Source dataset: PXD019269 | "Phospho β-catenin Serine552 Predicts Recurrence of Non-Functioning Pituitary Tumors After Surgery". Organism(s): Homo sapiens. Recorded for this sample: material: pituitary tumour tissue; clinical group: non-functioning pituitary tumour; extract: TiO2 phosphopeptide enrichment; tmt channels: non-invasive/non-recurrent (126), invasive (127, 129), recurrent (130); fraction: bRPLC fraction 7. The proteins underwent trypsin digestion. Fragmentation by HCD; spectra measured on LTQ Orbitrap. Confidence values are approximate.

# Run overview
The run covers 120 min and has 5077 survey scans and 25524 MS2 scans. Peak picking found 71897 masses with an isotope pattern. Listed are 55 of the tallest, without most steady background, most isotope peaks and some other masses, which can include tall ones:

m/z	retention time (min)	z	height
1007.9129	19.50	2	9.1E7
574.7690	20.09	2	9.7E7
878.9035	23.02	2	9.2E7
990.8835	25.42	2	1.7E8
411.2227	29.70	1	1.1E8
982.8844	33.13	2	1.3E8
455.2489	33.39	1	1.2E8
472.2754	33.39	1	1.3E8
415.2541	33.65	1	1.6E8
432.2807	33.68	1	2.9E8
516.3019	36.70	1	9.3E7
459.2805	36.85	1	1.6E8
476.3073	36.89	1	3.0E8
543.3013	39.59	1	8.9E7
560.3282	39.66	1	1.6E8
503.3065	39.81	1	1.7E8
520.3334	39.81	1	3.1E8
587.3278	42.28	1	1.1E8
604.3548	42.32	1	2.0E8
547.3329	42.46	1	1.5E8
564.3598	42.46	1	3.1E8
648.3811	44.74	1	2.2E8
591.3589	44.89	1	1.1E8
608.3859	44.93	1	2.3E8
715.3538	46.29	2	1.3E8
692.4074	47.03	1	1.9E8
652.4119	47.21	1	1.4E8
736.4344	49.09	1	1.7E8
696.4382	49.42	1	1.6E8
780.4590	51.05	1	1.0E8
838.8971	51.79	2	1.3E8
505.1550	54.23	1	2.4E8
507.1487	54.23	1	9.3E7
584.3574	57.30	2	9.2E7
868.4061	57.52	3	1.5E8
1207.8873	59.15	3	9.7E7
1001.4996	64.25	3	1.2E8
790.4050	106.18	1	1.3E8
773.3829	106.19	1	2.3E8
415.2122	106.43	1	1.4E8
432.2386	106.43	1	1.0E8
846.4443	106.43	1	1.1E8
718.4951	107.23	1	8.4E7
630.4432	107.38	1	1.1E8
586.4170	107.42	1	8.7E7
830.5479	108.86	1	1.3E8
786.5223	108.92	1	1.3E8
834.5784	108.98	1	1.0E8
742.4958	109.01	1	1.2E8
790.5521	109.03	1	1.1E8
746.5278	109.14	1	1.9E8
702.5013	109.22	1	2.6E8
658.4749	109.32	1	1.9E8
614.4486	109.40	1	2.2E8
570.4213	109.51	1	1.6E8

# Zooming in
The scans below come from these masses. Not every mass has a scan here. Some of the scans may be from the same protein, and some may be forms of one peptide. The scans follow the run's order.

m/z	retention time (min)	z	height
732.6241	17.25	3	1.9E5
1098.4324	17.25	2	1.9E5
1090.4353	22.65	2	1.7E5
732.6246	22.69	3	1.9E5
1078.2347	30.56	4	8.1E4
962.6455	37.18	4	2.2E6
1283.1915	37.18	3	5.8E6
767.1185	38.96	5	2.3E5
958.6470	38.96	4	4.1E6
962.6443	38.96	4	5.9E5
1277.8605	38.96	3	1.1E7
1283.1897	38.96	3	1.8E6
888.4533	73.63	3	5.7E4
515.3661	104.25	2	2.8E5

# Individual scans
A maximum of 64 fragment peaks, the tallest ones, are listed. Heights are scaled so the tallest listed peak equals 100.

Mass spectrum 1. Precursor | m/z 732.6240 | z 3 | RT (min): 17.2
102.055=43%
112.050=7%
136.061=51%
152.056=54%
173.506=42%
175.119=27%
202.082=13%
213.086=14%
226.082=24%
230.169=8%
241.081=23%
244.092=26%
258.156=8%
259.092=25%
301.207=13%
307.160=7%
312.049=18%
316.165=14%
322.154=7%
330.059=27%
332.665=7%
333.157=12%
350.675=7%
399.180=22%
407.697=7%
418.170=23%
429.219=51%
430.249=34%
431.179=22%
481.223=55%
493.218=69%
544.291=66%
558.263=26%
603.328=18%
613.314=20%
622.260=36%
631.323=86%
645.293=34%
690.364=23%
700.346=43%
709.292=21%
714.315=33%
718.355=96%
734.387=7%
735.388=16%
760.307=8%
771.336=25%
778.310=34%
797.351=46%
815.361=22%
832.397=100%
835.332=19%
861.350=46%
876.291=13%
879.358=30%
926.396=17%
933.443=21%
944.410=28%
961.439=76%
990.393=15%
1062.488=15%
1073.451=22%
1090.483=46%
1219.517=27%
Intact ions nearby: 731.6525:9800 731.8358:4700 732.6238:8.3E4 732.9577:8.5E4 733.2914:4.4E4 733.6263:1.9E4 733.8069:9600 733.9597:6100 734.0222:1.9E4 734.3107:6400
Identified fragments: 175.119: y1+ +R; 322.154: y2+ +M[+15.9949]; 493.218: y4+ +GN; 622.260: y5+ +E; 709.292: y6+ +S; 876.291: y7+ +S[+79.9663]; 301.207: b1+ +[+229.1629]-A; 430.249: b2+ +E; 544.291: b3+ +N; 631.323: b4+ +S; 718.355: b5+ +S; 832.397: b6+ +N; 961.439: b7+ +E; 1090.483: b8+ +E; 1219.517: b9+ +E; 258.156: y2-CH4SO+; 429.219: y4-CH4SO+; 558.263: y5-CH4SO+; 645.293: y6-CH4SO+; 778.310: y7-H3PO4+; 879.358: y8-H3PO4+; 613.314: b4-H2O+; 700.346: b5-H2O+; 944.410: b7-NH3+; 1073.451: b8-NH3+; 603.328: a4+; 690.364: a5+; 933.443: a7+; 1062.488: a8+; 202.082: int(NS); 226.082: int(EN-H2O); 241.081: int(EE-H2O); 244.092: int(EN); 259.092: int(EE); 102.055: immonium E; 230.169: tag ion
Call: [+229.1629]-AENSSNEEETS[+79.9663]SEGNM[+15.9949]R [high]; alternatively [+229.1629]-AENSSNEEETSS[+79.9663]EGNM[+15.9949]R [very low]
Positional isomers that this scan does not fully resolve.

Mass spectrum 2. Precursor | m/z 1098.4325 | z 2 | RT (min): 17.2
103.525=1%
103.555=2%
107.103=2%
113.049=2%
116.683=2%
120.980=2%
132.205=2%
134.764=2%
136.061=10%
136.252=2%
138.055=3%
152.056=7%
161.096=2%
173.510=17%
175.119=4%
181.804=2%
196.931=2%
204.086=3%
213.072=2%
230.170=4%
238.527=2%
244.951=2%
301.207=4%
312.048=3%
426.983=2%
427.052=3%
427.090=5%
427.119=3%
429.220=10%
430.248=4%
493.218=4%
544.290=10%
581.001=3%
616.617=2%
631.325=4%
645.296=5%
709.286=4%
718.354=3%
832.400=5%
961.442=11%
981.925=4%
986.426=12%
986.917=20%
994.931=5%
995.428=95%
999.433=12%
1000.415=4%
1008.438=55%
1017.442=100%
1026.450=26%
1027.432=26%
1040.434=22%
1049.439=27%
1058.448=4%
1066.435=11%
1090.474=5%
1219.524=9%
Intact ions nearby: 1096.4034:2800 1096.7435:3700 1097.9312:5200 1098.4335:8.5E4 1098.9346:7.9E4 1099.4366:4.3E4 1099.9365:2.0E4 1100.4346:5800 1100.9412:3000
Same neutral mass as scan 1, at another charge and at about the same time. Shared peaks include scan 1's b5+, b6+, b7+, b8+, b9+, y1+, y4+ and y6+.
Identified fragments: 175.119: y1+ +R; 493.218: y4+ +GNM[+15.9949]; 709.286: y6+ +SE; 301.207: b1+ +[+229.1629]-A; 430.248: b2+ +E; 544.290: b3+ +N; 631.325: b4+ +S; 718.354: b5+ +S; 832.400: b6+ +N; 961.442: b7+ +E; 1090.474: b8+ +E; 1219.524: b9+ +E; 429.220: y4-CH4SO+; 645.296: y6-CH4SO+; 1049.439: prec-H3PO4++; 1066.435: prec-CH4SO++; 230.170: tag ion
Call: [+229.1629]-AENSSNEEETS[+79.9663]SEGNM[+15.9949]R [moderate]; alternatively [+229.1629]-AENSSNEEET[+79.9663]SSEGNM[+15.9949]R [very low]; alternatively [+229.1629]-AENSSNEEETSS[+79.9663]EGNM[+15.9949]R [very low]
Positional isomers that this scan does not fully resolve.

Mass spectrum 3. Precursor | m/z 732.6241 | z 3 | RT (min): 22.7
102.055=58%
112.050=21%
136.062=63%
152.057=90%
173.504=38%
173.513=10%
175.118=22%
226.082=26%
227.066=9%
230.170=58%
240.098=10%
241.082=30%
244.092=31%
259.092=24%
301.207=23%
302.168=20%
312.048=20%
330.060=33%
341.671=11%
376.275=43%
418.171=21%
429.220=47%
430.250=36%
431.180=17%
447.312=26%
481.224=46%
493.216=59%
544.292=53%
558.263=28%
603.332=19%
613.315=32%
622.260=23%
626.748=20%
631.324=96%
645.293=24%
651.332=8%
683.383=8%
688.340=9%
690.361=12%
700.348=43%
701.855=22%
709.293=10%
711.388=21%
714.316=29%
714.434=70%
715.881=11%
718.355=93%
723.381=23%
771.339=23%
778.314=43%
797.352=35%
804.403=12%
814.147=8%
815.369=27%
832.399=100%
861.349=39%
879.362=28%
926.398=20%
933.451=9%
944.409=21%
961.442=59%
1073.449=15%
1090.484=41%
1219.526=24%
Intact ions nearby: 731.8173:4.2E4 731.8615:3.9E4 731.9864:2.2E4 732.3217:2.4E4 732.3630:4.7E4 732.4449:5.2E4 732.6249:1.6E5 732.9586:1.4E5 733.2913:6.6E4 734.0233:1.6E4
The same precursor as scan 1, but 5 min later. The peaks in common include scan 1's b6+, b7+, b8+, b9+, y1+, y4+, y5+ and y6+.
Identified fragments: 175.118: y1+ +R; 493.216: y4+ +GNM[+15.9949]; 622.260: y5+ +E; 709.293: y6+ +S; 301.207: b1+ +[+229.1629]-A; 430.250: b2+ +E; 544.292: b3+ +N; 631.324: b4+ +S; 718.355: b5+ +S; 832.399: b6+ +N; 961.442: b7+ +E; 1090.484: b8+ +E; 1219.526: b9+ +E; 429.220: y4-CH4SO+; 558.263: y5-CH4SO+; 645.293: y6-CH4SO+; 778.314: y7-H3PO4+; 879.362: y8-H3PO4+; 613.315: b4-H2O+; 700.348: b5-H2O+; 815.369: b6-NH3+; 944.409: b7-NH3+; 1073.449: b8-NH3+; 603.332: a4+; 690.361: a5+; 804.403: a6+; 933.451: a7+; 226.082: int(EN-H2O); 241.082: int(EE-H2O); 244.092: int(EN); 259.092: int(EE); 102.055: immonium E; 230.170: tag ion
Call: [+229.1629]-AENSSNEEETS[+79.9663]SEGNM[+15.9949]R [moderate]; alternatively [+229.1629]-AENSSNEEETSS[+79.9663]EGNM[+15.9949]R [very low]
Positional isomers that this scan does not fully resolve.

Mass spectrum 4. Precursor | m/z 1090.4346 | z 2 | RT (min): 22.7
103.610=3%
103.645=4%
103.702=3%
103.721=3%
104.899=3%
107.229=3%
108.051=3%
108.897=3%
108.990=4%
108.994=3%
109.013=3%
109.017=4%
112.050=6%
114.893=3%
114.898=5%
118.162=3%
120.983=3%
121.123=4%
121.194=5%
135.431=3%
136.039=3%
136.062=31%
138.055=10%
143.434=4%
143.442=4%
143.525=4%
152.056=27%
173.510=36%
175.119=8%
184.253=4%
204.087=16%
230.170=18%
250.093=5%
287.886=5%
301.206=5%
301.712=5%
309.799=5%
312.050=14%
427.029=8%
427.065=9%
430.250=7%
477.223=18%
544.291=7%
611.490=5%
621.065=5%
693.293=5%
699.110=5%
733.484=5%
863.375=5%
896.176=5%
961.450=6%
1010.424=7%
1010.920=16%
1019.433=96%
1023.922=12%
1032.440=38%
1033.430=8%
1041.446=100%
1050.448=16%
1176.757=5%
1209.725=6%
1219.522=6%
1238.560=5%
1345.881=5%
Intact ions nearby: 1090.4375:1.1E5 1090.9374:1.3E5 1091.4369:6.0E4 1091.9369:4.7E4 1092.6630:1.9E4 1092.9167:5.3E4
Compared with scan 1, this peptide measures about 16.00 Da lighter. Shared peaks include that scan's b1+, b2+, b3+, b9+ and y1+. Moved by the same mass: scan 1's y4+ to 477.223, y6+ to 693.293.
Identified fragments: 175.119: y1+ +R; 477.223: y4+ +GNM; 693.293: y6+ +SE; 301.206: b1+ +[+229.1629]-A; 430.250: b2+ +E; 544.291: b3+ +N; 1219.522: b9+; 1041.446: prec-H3PO4++; 230.170: tag ion
Call: [+229.1629]-AENSSNEEETS[+79.9663]SEGNMR [moderate]; alternatively [+229.1629]-AENSSNEEET[+79.9663]SSEGNMR [very low]
Positional isomers that this scan does not fully resolve.

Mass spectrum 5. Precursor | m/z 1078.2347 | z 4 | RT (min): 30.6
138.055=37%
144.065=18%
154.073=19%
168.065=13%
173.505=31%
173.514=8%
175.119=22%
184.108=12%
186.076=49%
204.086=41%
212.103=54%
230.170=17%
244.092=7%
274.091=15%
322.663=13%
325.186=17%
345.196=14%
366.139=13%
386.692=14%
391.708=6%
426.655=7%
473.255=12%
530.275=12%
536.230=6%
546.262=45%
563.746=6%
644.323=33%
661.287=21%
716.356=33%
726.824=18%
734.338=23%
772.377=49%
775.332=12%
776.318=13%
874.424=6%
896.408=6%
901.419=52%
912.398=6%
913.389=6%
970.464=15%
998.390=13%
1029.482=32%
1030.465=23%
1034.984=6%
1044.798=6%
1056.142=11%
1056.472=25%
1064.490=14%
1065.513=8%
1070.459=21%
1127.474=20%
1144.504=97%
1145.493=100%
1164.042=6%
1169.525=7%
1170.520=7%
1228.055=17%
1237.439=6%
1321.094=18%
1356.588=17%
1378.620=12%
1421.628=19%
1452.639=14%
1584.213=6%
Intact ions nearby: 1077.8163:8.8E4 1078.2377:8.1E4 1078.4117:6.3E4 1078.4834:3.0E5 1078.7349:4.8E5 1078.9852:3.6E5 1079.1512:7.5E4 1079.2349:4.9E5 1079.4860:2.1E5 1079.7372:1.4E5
Identified fragments: 175.119: y1+ +R; 546.262: y4+ +NQE; 661.287: y5+ +D; 775.332: y6+ +N; 912.398: y7+ +H; 1070.459: y9+ +GT; 1169.525: y10+ +V; 1452.639: y13+ +PGE; 726.824: y13++; 1228.055: y19++; 1321.094: y21++ +GE; 1421.628: y23++ +SN; 1056.142: y26+++ +PNI; 345.196: b1+ +[+229.1629]-D; 473.255: b2+ +Q; 530.275: b3+ +G; 644.323: b4+ +N; 772.377: b5+ +Q; 901.419: b6+ +E; 1029.482: b7+ +Q; 1144.504: b8+ +D; 1127.474: b8-NH3+; 184.108: int(PN-CO); 212.103: int(PN); 244.092: int(QD); 325.186: int(PNI); 230.170: tag ion; 1056.472: y26+++ 13C; 1170.520: y10+ 13C
Call: [+229.1629]-DQGNQEQDPNISNGEEEEEK[+229.1629]EPGEVGTHNDNQER [very high]

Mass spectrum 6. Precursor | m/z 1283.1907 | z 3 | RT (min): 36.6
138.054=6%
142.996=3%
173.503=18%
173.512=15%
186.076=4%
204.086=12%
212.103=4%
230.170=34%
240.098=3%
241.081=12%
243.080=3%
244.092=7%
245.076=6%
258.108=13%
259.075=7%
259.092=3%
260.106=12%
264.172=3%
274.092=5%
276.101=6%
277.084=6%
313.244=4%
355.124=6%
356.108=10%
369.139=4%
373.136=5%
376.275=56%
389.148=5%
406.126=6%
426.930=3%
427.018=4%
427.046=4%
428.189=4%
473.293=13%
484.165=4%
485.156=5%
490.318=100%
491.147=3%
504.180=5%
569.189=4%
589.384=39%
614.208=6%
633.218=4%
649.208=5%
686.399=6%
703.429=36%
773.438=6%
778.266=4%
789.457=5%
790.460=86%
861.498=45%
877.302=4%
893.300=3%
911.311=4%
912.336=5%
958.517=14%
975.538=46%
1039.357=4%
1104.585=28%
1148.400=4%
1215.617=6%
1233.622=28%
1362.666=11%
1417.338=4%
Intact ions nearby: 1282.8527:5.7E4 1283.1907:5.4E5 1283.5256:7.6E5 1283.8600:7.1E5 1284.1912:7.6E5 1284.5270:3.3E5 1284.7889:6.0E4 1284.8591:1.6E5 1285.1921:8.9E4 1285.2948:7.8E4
Identified fragments: 376.275: y1+ +K[+229.1629]; 490.318: y2+ +N; 589.384: y3+ +V; 703.429: y4+ +N; 790.460: y5+ +S; 861.498: y6+ +A; 975.538: y7+ +N; 1104.585: y8+ +E; 1233.622: y9+ +E; 1362.666: y10+ +E; 260.106: b2+ +MQ; 389.148: b3+ +E; 504.180: b4+ +D; 633.218: b5+ +E; 473.293: y2-NH3+; 686.399: y4-NH3+; 773.438: y5-NH3+; 958.517: y7-NH3+; 1215.617: y9-H2O+; 243.080: b2-NH3+; 877.302: b7-H2O+; 240.098: int(QE-H2O); 241.081: int(EE-H2O); 244.092: int(DQ); 245.076: int(ED); 258.108: int(QE); 259.075: int(EM[+15.9949]-H2O); 259.092: int(EE); 277.084: int(EM[+15.9949]); 355.124: int(QED-H2O); 373.136: int(QED); 406.126: int(EM[+15.9949]E); 428.189: int(QGNQ); 230.170: tag ion
Call: MQEDEFDQGNQEQEDNSNAEM[+15.9949]EEENASNVNK[+229.1629] [moderate]; alternatively M[+15.9949]QEDEFDQGNQEQEDNSNAEMEEENASNVNK[+229.1629] [very low]
Positional isomers that this scan does not fully resolve.

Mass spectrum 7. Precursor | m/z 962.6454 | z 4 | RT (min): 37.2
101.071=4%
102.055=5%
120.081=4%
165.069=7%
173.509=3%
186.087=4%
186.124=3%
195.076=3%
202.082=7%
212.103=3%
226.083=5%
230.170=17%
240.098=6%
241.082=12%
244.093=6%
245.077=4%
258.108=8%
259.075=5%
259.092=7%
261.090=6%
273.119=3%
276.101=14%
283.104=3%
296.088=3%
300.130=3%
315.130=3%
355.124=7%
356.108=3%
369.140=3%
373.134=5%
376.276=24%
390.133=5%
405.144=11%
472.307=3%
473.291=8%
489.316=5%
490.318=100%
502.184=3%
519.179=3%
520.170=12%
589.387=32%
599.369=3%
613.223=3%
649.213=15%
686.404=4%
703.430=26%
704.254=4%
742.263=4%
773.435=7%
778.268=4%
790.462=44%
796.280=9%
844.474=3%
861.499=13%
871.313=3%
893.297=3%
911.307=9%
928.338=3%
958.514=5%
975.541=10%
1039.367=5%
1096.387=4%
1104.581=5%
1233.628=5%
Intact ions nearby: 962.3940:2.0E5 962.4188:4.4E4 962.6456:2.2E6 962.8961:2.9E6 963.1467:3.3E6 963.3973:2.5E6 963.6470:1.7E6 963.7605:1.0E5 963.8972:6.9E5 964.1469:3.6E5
Identified fragments: 376.276: y1+ +K[+229.1629]; 490.318: y2+ +N; 589.387: y3+ +V; 703.430: y4+ +N; 790.462: y5+ +S; 861.499: y6+ +A; 975.541: y7+ +N; 1104.581: y8+ +E; 1233.628: y9+ +E; 276.101: b2+ +M[+15.9949]Q; 405.144: b3+ +E; 520.170: b4+ +D; 649.213: b5+ +E; 796.280: b6+ +F; 911.307: b7+ +D; 1039.367: b8+ +Q; 1096.387: b9+ +G; 472.307: y2-H2O+; 473.291: y2-NH3+; 686.404: y4-NH3+; 773.435: y5-NH3+; 844.474: y6-NH3+; 958.514: y7-NH3+; 212.103: b2-CH4SO+; 259.075: b2-NH3+; 778.268: b6-H2O+; 893.297: b7-H2O+; 186.087: int(QG); 202.082: int(NS); 240.098: int(QE-H2O); 241.082: int(EE-H2O); 244.093: int(DQ); 245.077: int(ED); 258.108: int(QE); 259.092: int(EE); 261.090: int(EM); 273.119: int(SNA); 300.130: int(QGN); 315.130: int(NAE); 355.124: int(QED-H2O); 373.134: int(QED); 390.133: int(EME); 519.179: int(EMEE); 101.071: immonium Q; 102.055: immonium E; 120.081: immonium F; 230.170: tag ion
Call: M[+15.9949]QEDEFDQGNQEQEDNSNAEMEEENASNVNK[+229.1629] [very high]

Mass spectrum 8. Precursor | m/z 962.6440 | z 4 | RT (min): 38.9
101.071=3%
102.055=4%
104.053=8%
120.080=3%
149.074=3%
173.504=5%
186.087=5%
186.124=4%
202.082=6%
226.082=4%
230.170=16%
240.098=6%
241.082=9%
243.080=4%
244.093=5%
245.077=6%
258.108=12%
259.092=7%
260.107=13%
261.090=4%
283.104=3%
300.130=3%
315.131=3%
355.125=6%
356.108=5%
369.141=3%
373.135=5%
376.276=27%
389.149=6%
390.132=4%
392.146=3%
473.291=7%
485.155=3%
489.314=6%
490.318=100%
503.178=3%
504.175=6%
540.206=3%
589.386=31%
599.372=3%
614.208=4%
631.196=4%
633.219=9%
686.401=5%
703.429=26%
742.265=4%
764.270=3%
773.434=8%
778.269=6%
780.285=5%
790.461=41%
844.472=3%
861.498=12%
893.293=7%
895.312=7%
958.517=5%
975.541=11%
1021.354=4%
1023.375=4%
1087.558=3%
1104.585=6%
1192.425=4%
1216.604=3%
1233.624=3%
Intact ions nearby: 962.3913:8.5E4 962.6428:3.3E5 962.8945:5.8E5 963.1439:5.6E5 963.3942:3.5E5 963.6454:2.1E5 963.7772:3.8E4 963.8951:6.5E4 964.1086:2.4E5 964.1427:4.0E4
The same precursor as scan 7, but 2 min later. A modification may sit on another residue here, which would move the fragments between the two sites. The peaks in common include scan 7's y2+, y3+, y4+, y5+, y6+, y7+, y8+ and y9+.
Identified fragments: 376.276: y1+ +K[+229.1629]; 490.318: y2+ +N; 589.386: y3+ +V; 703.429: y4+ +N; 790.461: y5+ +S; 861.498: y6+ +A; 975.541: y7+ +N; 1104.585: y8+ +E; 1233.624: y9+ +E; 260.107: b2+ +MQ; 389.149: b3+ +E; 504.175: b4+ +D; 633.219: b5+ +E; 780.285: b6+ +F; 895.312: b7+ +D; 1023.375: b8+ +Q; 473.291: y2-NH3+; 686.401: y4-NH3+; 773.434: y5-NH3+; 844.472: y6-NH3+; 958.517: y7-NH3+; 1087.558: y8-NH3+; 1216.604: y9-NH3+; 243.080: b2-NH3+; 186.087: int(QG); 202.082: int(NS); 240.098: int(QE-H2O); 241.082: int(EE-H2O); 244.093: int(DQ); 245.077: int(ED); 258.108: int(QE); 259.092: int(EE); 300.130: int(QGN); 315.131: int(NAE); 355.125: int(QED-H2O); 373.135: int(QED); 392.146: int(DEF); 101.071: immonium Q; 102.055: immonium E; 104.053: immonium M; 120.080: immonium F; 230.170: tag ion
Call: MQEDEFDQGNQEQEDNSNAEM[+15.9949]EEENASNVNK[+229.1629] [very high]

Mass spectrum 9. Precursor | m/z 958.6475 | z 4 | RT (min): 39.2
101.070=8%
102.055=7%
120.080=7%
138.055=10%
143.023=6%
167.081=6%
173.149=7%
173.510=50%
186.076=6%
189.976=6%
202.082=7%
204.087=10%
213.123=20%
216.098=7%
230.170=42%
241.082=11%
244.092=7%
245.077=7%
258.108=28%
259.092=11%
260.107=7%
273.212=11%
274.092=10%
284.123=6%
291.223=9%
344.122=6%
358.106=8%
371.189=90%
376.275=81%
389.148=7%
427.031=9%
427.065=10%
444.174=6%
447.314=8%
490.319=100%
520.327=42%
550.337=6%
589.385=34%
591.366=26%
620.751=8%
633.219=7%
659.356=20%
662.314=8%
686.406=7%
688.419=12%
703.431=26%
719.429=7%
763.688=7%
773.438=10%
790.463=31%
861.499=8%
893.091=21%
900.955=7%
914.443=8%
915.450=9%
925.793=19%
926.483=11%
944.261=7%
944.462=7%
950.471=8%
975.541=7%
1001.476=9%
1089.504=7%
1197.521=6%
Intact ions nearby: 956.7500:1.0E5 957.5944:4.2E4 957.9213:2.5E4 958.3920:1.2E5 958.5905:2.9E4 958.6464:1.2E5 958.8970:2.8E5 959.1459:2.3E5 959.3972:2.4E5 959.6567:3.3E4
Relative to scan 8, the neutral mass is about 15.99 Da lighter. Shared peaks include scan 8's b5+, y1+, y2+, y3+, y4+, y5+, y6+ and y7+.
Identified fragments: 376.275: y1+ +K[+229.1629]; 490.319: y2+ +N; 589.385: y3+ +V; 703.431: y4+ +N; 790.463: y5+ +S; 861.499: y6+ +A; 975.541: y7+ +N; 260.107: b2+ +MQ; 389.148: b3+ +E; 633.219: b5+ +DE; 686.406: y4-NH3+; 773.438: y5-NH3+; 444.174: int(EENA); 101.070: immonium Q; 102.055: immonium E; 120.080: immonium F; 230.170: tag ion
Call: MQEDEFDQGNQEQEDNSNAEMEEENASNVNK[+229.1629] [high]

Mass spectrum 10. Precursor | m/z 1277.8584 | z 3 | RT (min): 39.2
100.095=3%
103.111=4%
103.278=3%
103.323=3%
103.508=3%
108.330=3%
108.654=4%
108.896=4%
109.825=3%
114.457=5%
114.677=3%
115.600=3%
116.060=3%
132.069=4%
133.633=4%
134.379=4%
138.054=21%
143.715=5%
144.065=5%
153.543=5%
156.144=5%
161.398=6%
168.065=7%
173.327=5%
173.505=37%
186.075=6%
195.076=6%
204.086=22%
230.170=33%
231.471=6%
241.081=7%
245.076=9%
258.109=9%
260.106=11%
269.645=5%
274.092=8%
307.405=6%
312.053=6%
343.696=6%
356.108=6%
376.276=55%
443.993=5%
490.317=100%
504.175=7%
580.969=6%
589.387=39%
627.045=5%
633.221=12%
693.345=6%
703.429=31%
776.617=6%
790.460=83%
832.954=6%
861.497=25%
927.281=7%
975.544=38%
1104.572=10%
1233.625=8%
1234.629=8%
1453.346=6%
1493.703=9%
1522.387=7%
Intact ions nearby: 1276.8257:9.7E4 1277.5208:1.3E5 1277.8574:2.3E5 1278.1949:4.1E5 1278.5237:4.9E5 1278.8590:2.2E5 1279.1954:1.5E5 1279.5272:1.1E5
Same neutral mass as scan 9, in a different charge state and at about the same time. The peaks in common include that scan's b5+, y1+, y2+, y3+, y4+, y5+, y6+ and y7+.
Identified fragments: 376.276: y1+ +K[+229.1629]; 490.317: y2+ +N; 589.387: y3+ +V; 703.429: y4+ +N; 790.460: y5+ +S; 861.497: y6+ +A; 975.544: y7+ +N; 1233.625: y9+ +EE; 1493.703: y11+ +ME; 260.106: b2+ +MQ; 504.175: b4+ +ED; 633.221: b5+ +E; 245.076: int(ED); 258.109: int(QE); 230.170: tag ion; 1234.629: y9+ 13C
Call: MQEDEFDQGNQEQEDNSNAEMEEENASNVNK[+229.1629] [high]

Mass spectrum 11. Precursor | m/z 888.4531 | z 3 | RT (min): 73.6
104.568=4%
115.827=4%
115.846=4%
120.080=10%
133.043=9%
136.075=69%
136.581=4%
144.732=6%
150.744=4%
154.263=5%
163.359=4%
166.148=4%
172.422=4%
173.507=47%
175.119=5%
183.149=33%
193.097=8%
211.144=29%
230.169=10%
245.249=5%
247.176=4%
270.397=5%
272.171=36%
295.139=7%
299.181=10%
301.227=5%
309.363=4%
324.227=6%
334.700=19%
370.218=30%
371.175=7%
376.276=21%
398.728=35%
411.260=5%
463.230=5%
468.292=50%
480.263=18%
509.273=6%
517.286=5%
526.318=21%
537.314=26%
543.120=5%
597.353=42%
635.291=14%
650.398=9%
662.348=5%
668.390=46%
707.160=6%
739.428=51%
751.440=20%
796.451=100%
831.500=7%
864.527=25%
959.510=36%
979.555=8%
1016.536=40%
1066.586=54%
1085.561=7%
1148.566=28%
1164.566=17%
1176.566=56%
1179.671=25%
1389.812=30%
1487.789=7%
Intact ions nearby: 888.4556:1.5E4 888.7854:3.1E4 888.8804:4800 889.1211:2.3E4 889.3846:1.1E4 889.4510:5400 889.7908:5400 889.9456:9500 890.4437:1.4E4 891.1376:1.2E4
Identified fragments: 175.119: y1+ +R; 272.171: y2+ +P; 468.292: y4+ +PV; 635.291: y5+ +S[+79.9663]; 1164.566: y10+; 1487.789: y13+ +PLL; 526.318: b4+; 597.353: b5+ +A; 668.390: b6+ +A; 739.428: b7+ +A; 796.451: b8+ +G; 959.510: b9+ +Y; 1016.536: b10+ +G; 1176.566: b11+ +C[+57.0215]; 537.314: y5-H3PO4+; 650.398: y6-H3PO4+; 751.440: y7-H3PO4+; 864.527: y8-H3PO4+; 979.555: y9-H3PO4+; 1066.586: y10-H3PO4+; 1179.671: y11-H3PO4+; 1389.812: y13-H3PO4+; 1148.566: a11+; 183.149: int(PL-CO); 211.144: int(PL); 324.227: int(PLL); 371.175: int(C[+57.0215]PL); 411.260: int(PLLS); 133.043: immonium C(cam); 136.075: immonium Y; 230.169: tag ion
Call: [+229.1629]-GPAAAAAGYGC[+57.0215]PLLSDLTLS[+79.9663]PVPR [very high]

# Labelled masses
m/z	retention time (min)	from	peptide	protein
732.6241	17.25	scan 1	[+229.1629]-AENSSNEEETS[+79.9663]SEGNM[+15.9949]R (site uncertain)	SPARCL1
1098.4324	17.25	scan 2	[+229.1629]-AENSSNEEETS[+79.9663]SEGNM[+15.9949]R (site uncertain)	SPARCL1
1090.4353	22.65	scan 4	[+229.1629]-AENSSNEEETS[+79.9663]SEGNMR (site uncertain)	SPARCL1
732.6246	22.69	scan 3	[+229.1629]-AENSSNEEETS[+79.9663]SEGNM[+15.9949]R (site uncertain)	SPARCL1
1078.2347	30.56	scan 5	[+229.1629]-DQGNQEQDPNISNGEEEEEK[+229.1629]EPGEVGTHNDNQER	SPARCL1
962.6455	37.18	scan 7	M[+15.9949]QEDEFDQGNQEQEDNSNAEMEEENASNVNK[+229.1629]	SPARCL1
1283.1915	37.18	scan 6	MQEDEFDQGNQEQEDNSNAEM[+15.9949]EEENASNVNK[+229.1629] (site uncertain)	SPARCL1
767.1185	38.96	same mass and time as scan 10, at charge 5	MQEDEFDQGNQEQEDNSNAEMEEENASNVNK[+229.1629]	SPARCL1
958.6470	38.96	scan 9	MQEDEFDQGNQEQEDNSNAEMEEENASNVNK[+229.1629]	SPARCL1
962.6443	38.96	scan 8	MQEDEFDQGNQEQEDNSNAEM[+15.9949]EEENASNVNK[+229.1629]	SPARCL1
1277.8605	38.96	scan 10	MQEDEFDQGNQEQEDNSNAEMEEENASNVNK[+229.1629]	SPARCL1
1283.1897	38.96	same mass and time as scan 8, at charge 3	MQEDEFDQGNQEQEDNSNAEM[+15.9949]EEENASNVNK[+229.1629]	SPARCL1
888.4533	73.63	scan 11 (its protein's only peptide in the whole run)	[+229.1629]-GPAAAAAGYGC[+57.0215]PLLSDLTLS[+79.9663]PVPR	AHDC1 (rests on one peptide)
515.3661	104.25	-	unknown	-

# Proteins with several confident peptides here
- Scans 1, 2, 3, 4, 5, 6, 7, 8, 9 and 10: 3 peptides of SPARC-like protein 1 (SPARCL1, Q14515). These scans cover residues 187-220, 256-286 and 410-426 of its 664 residues.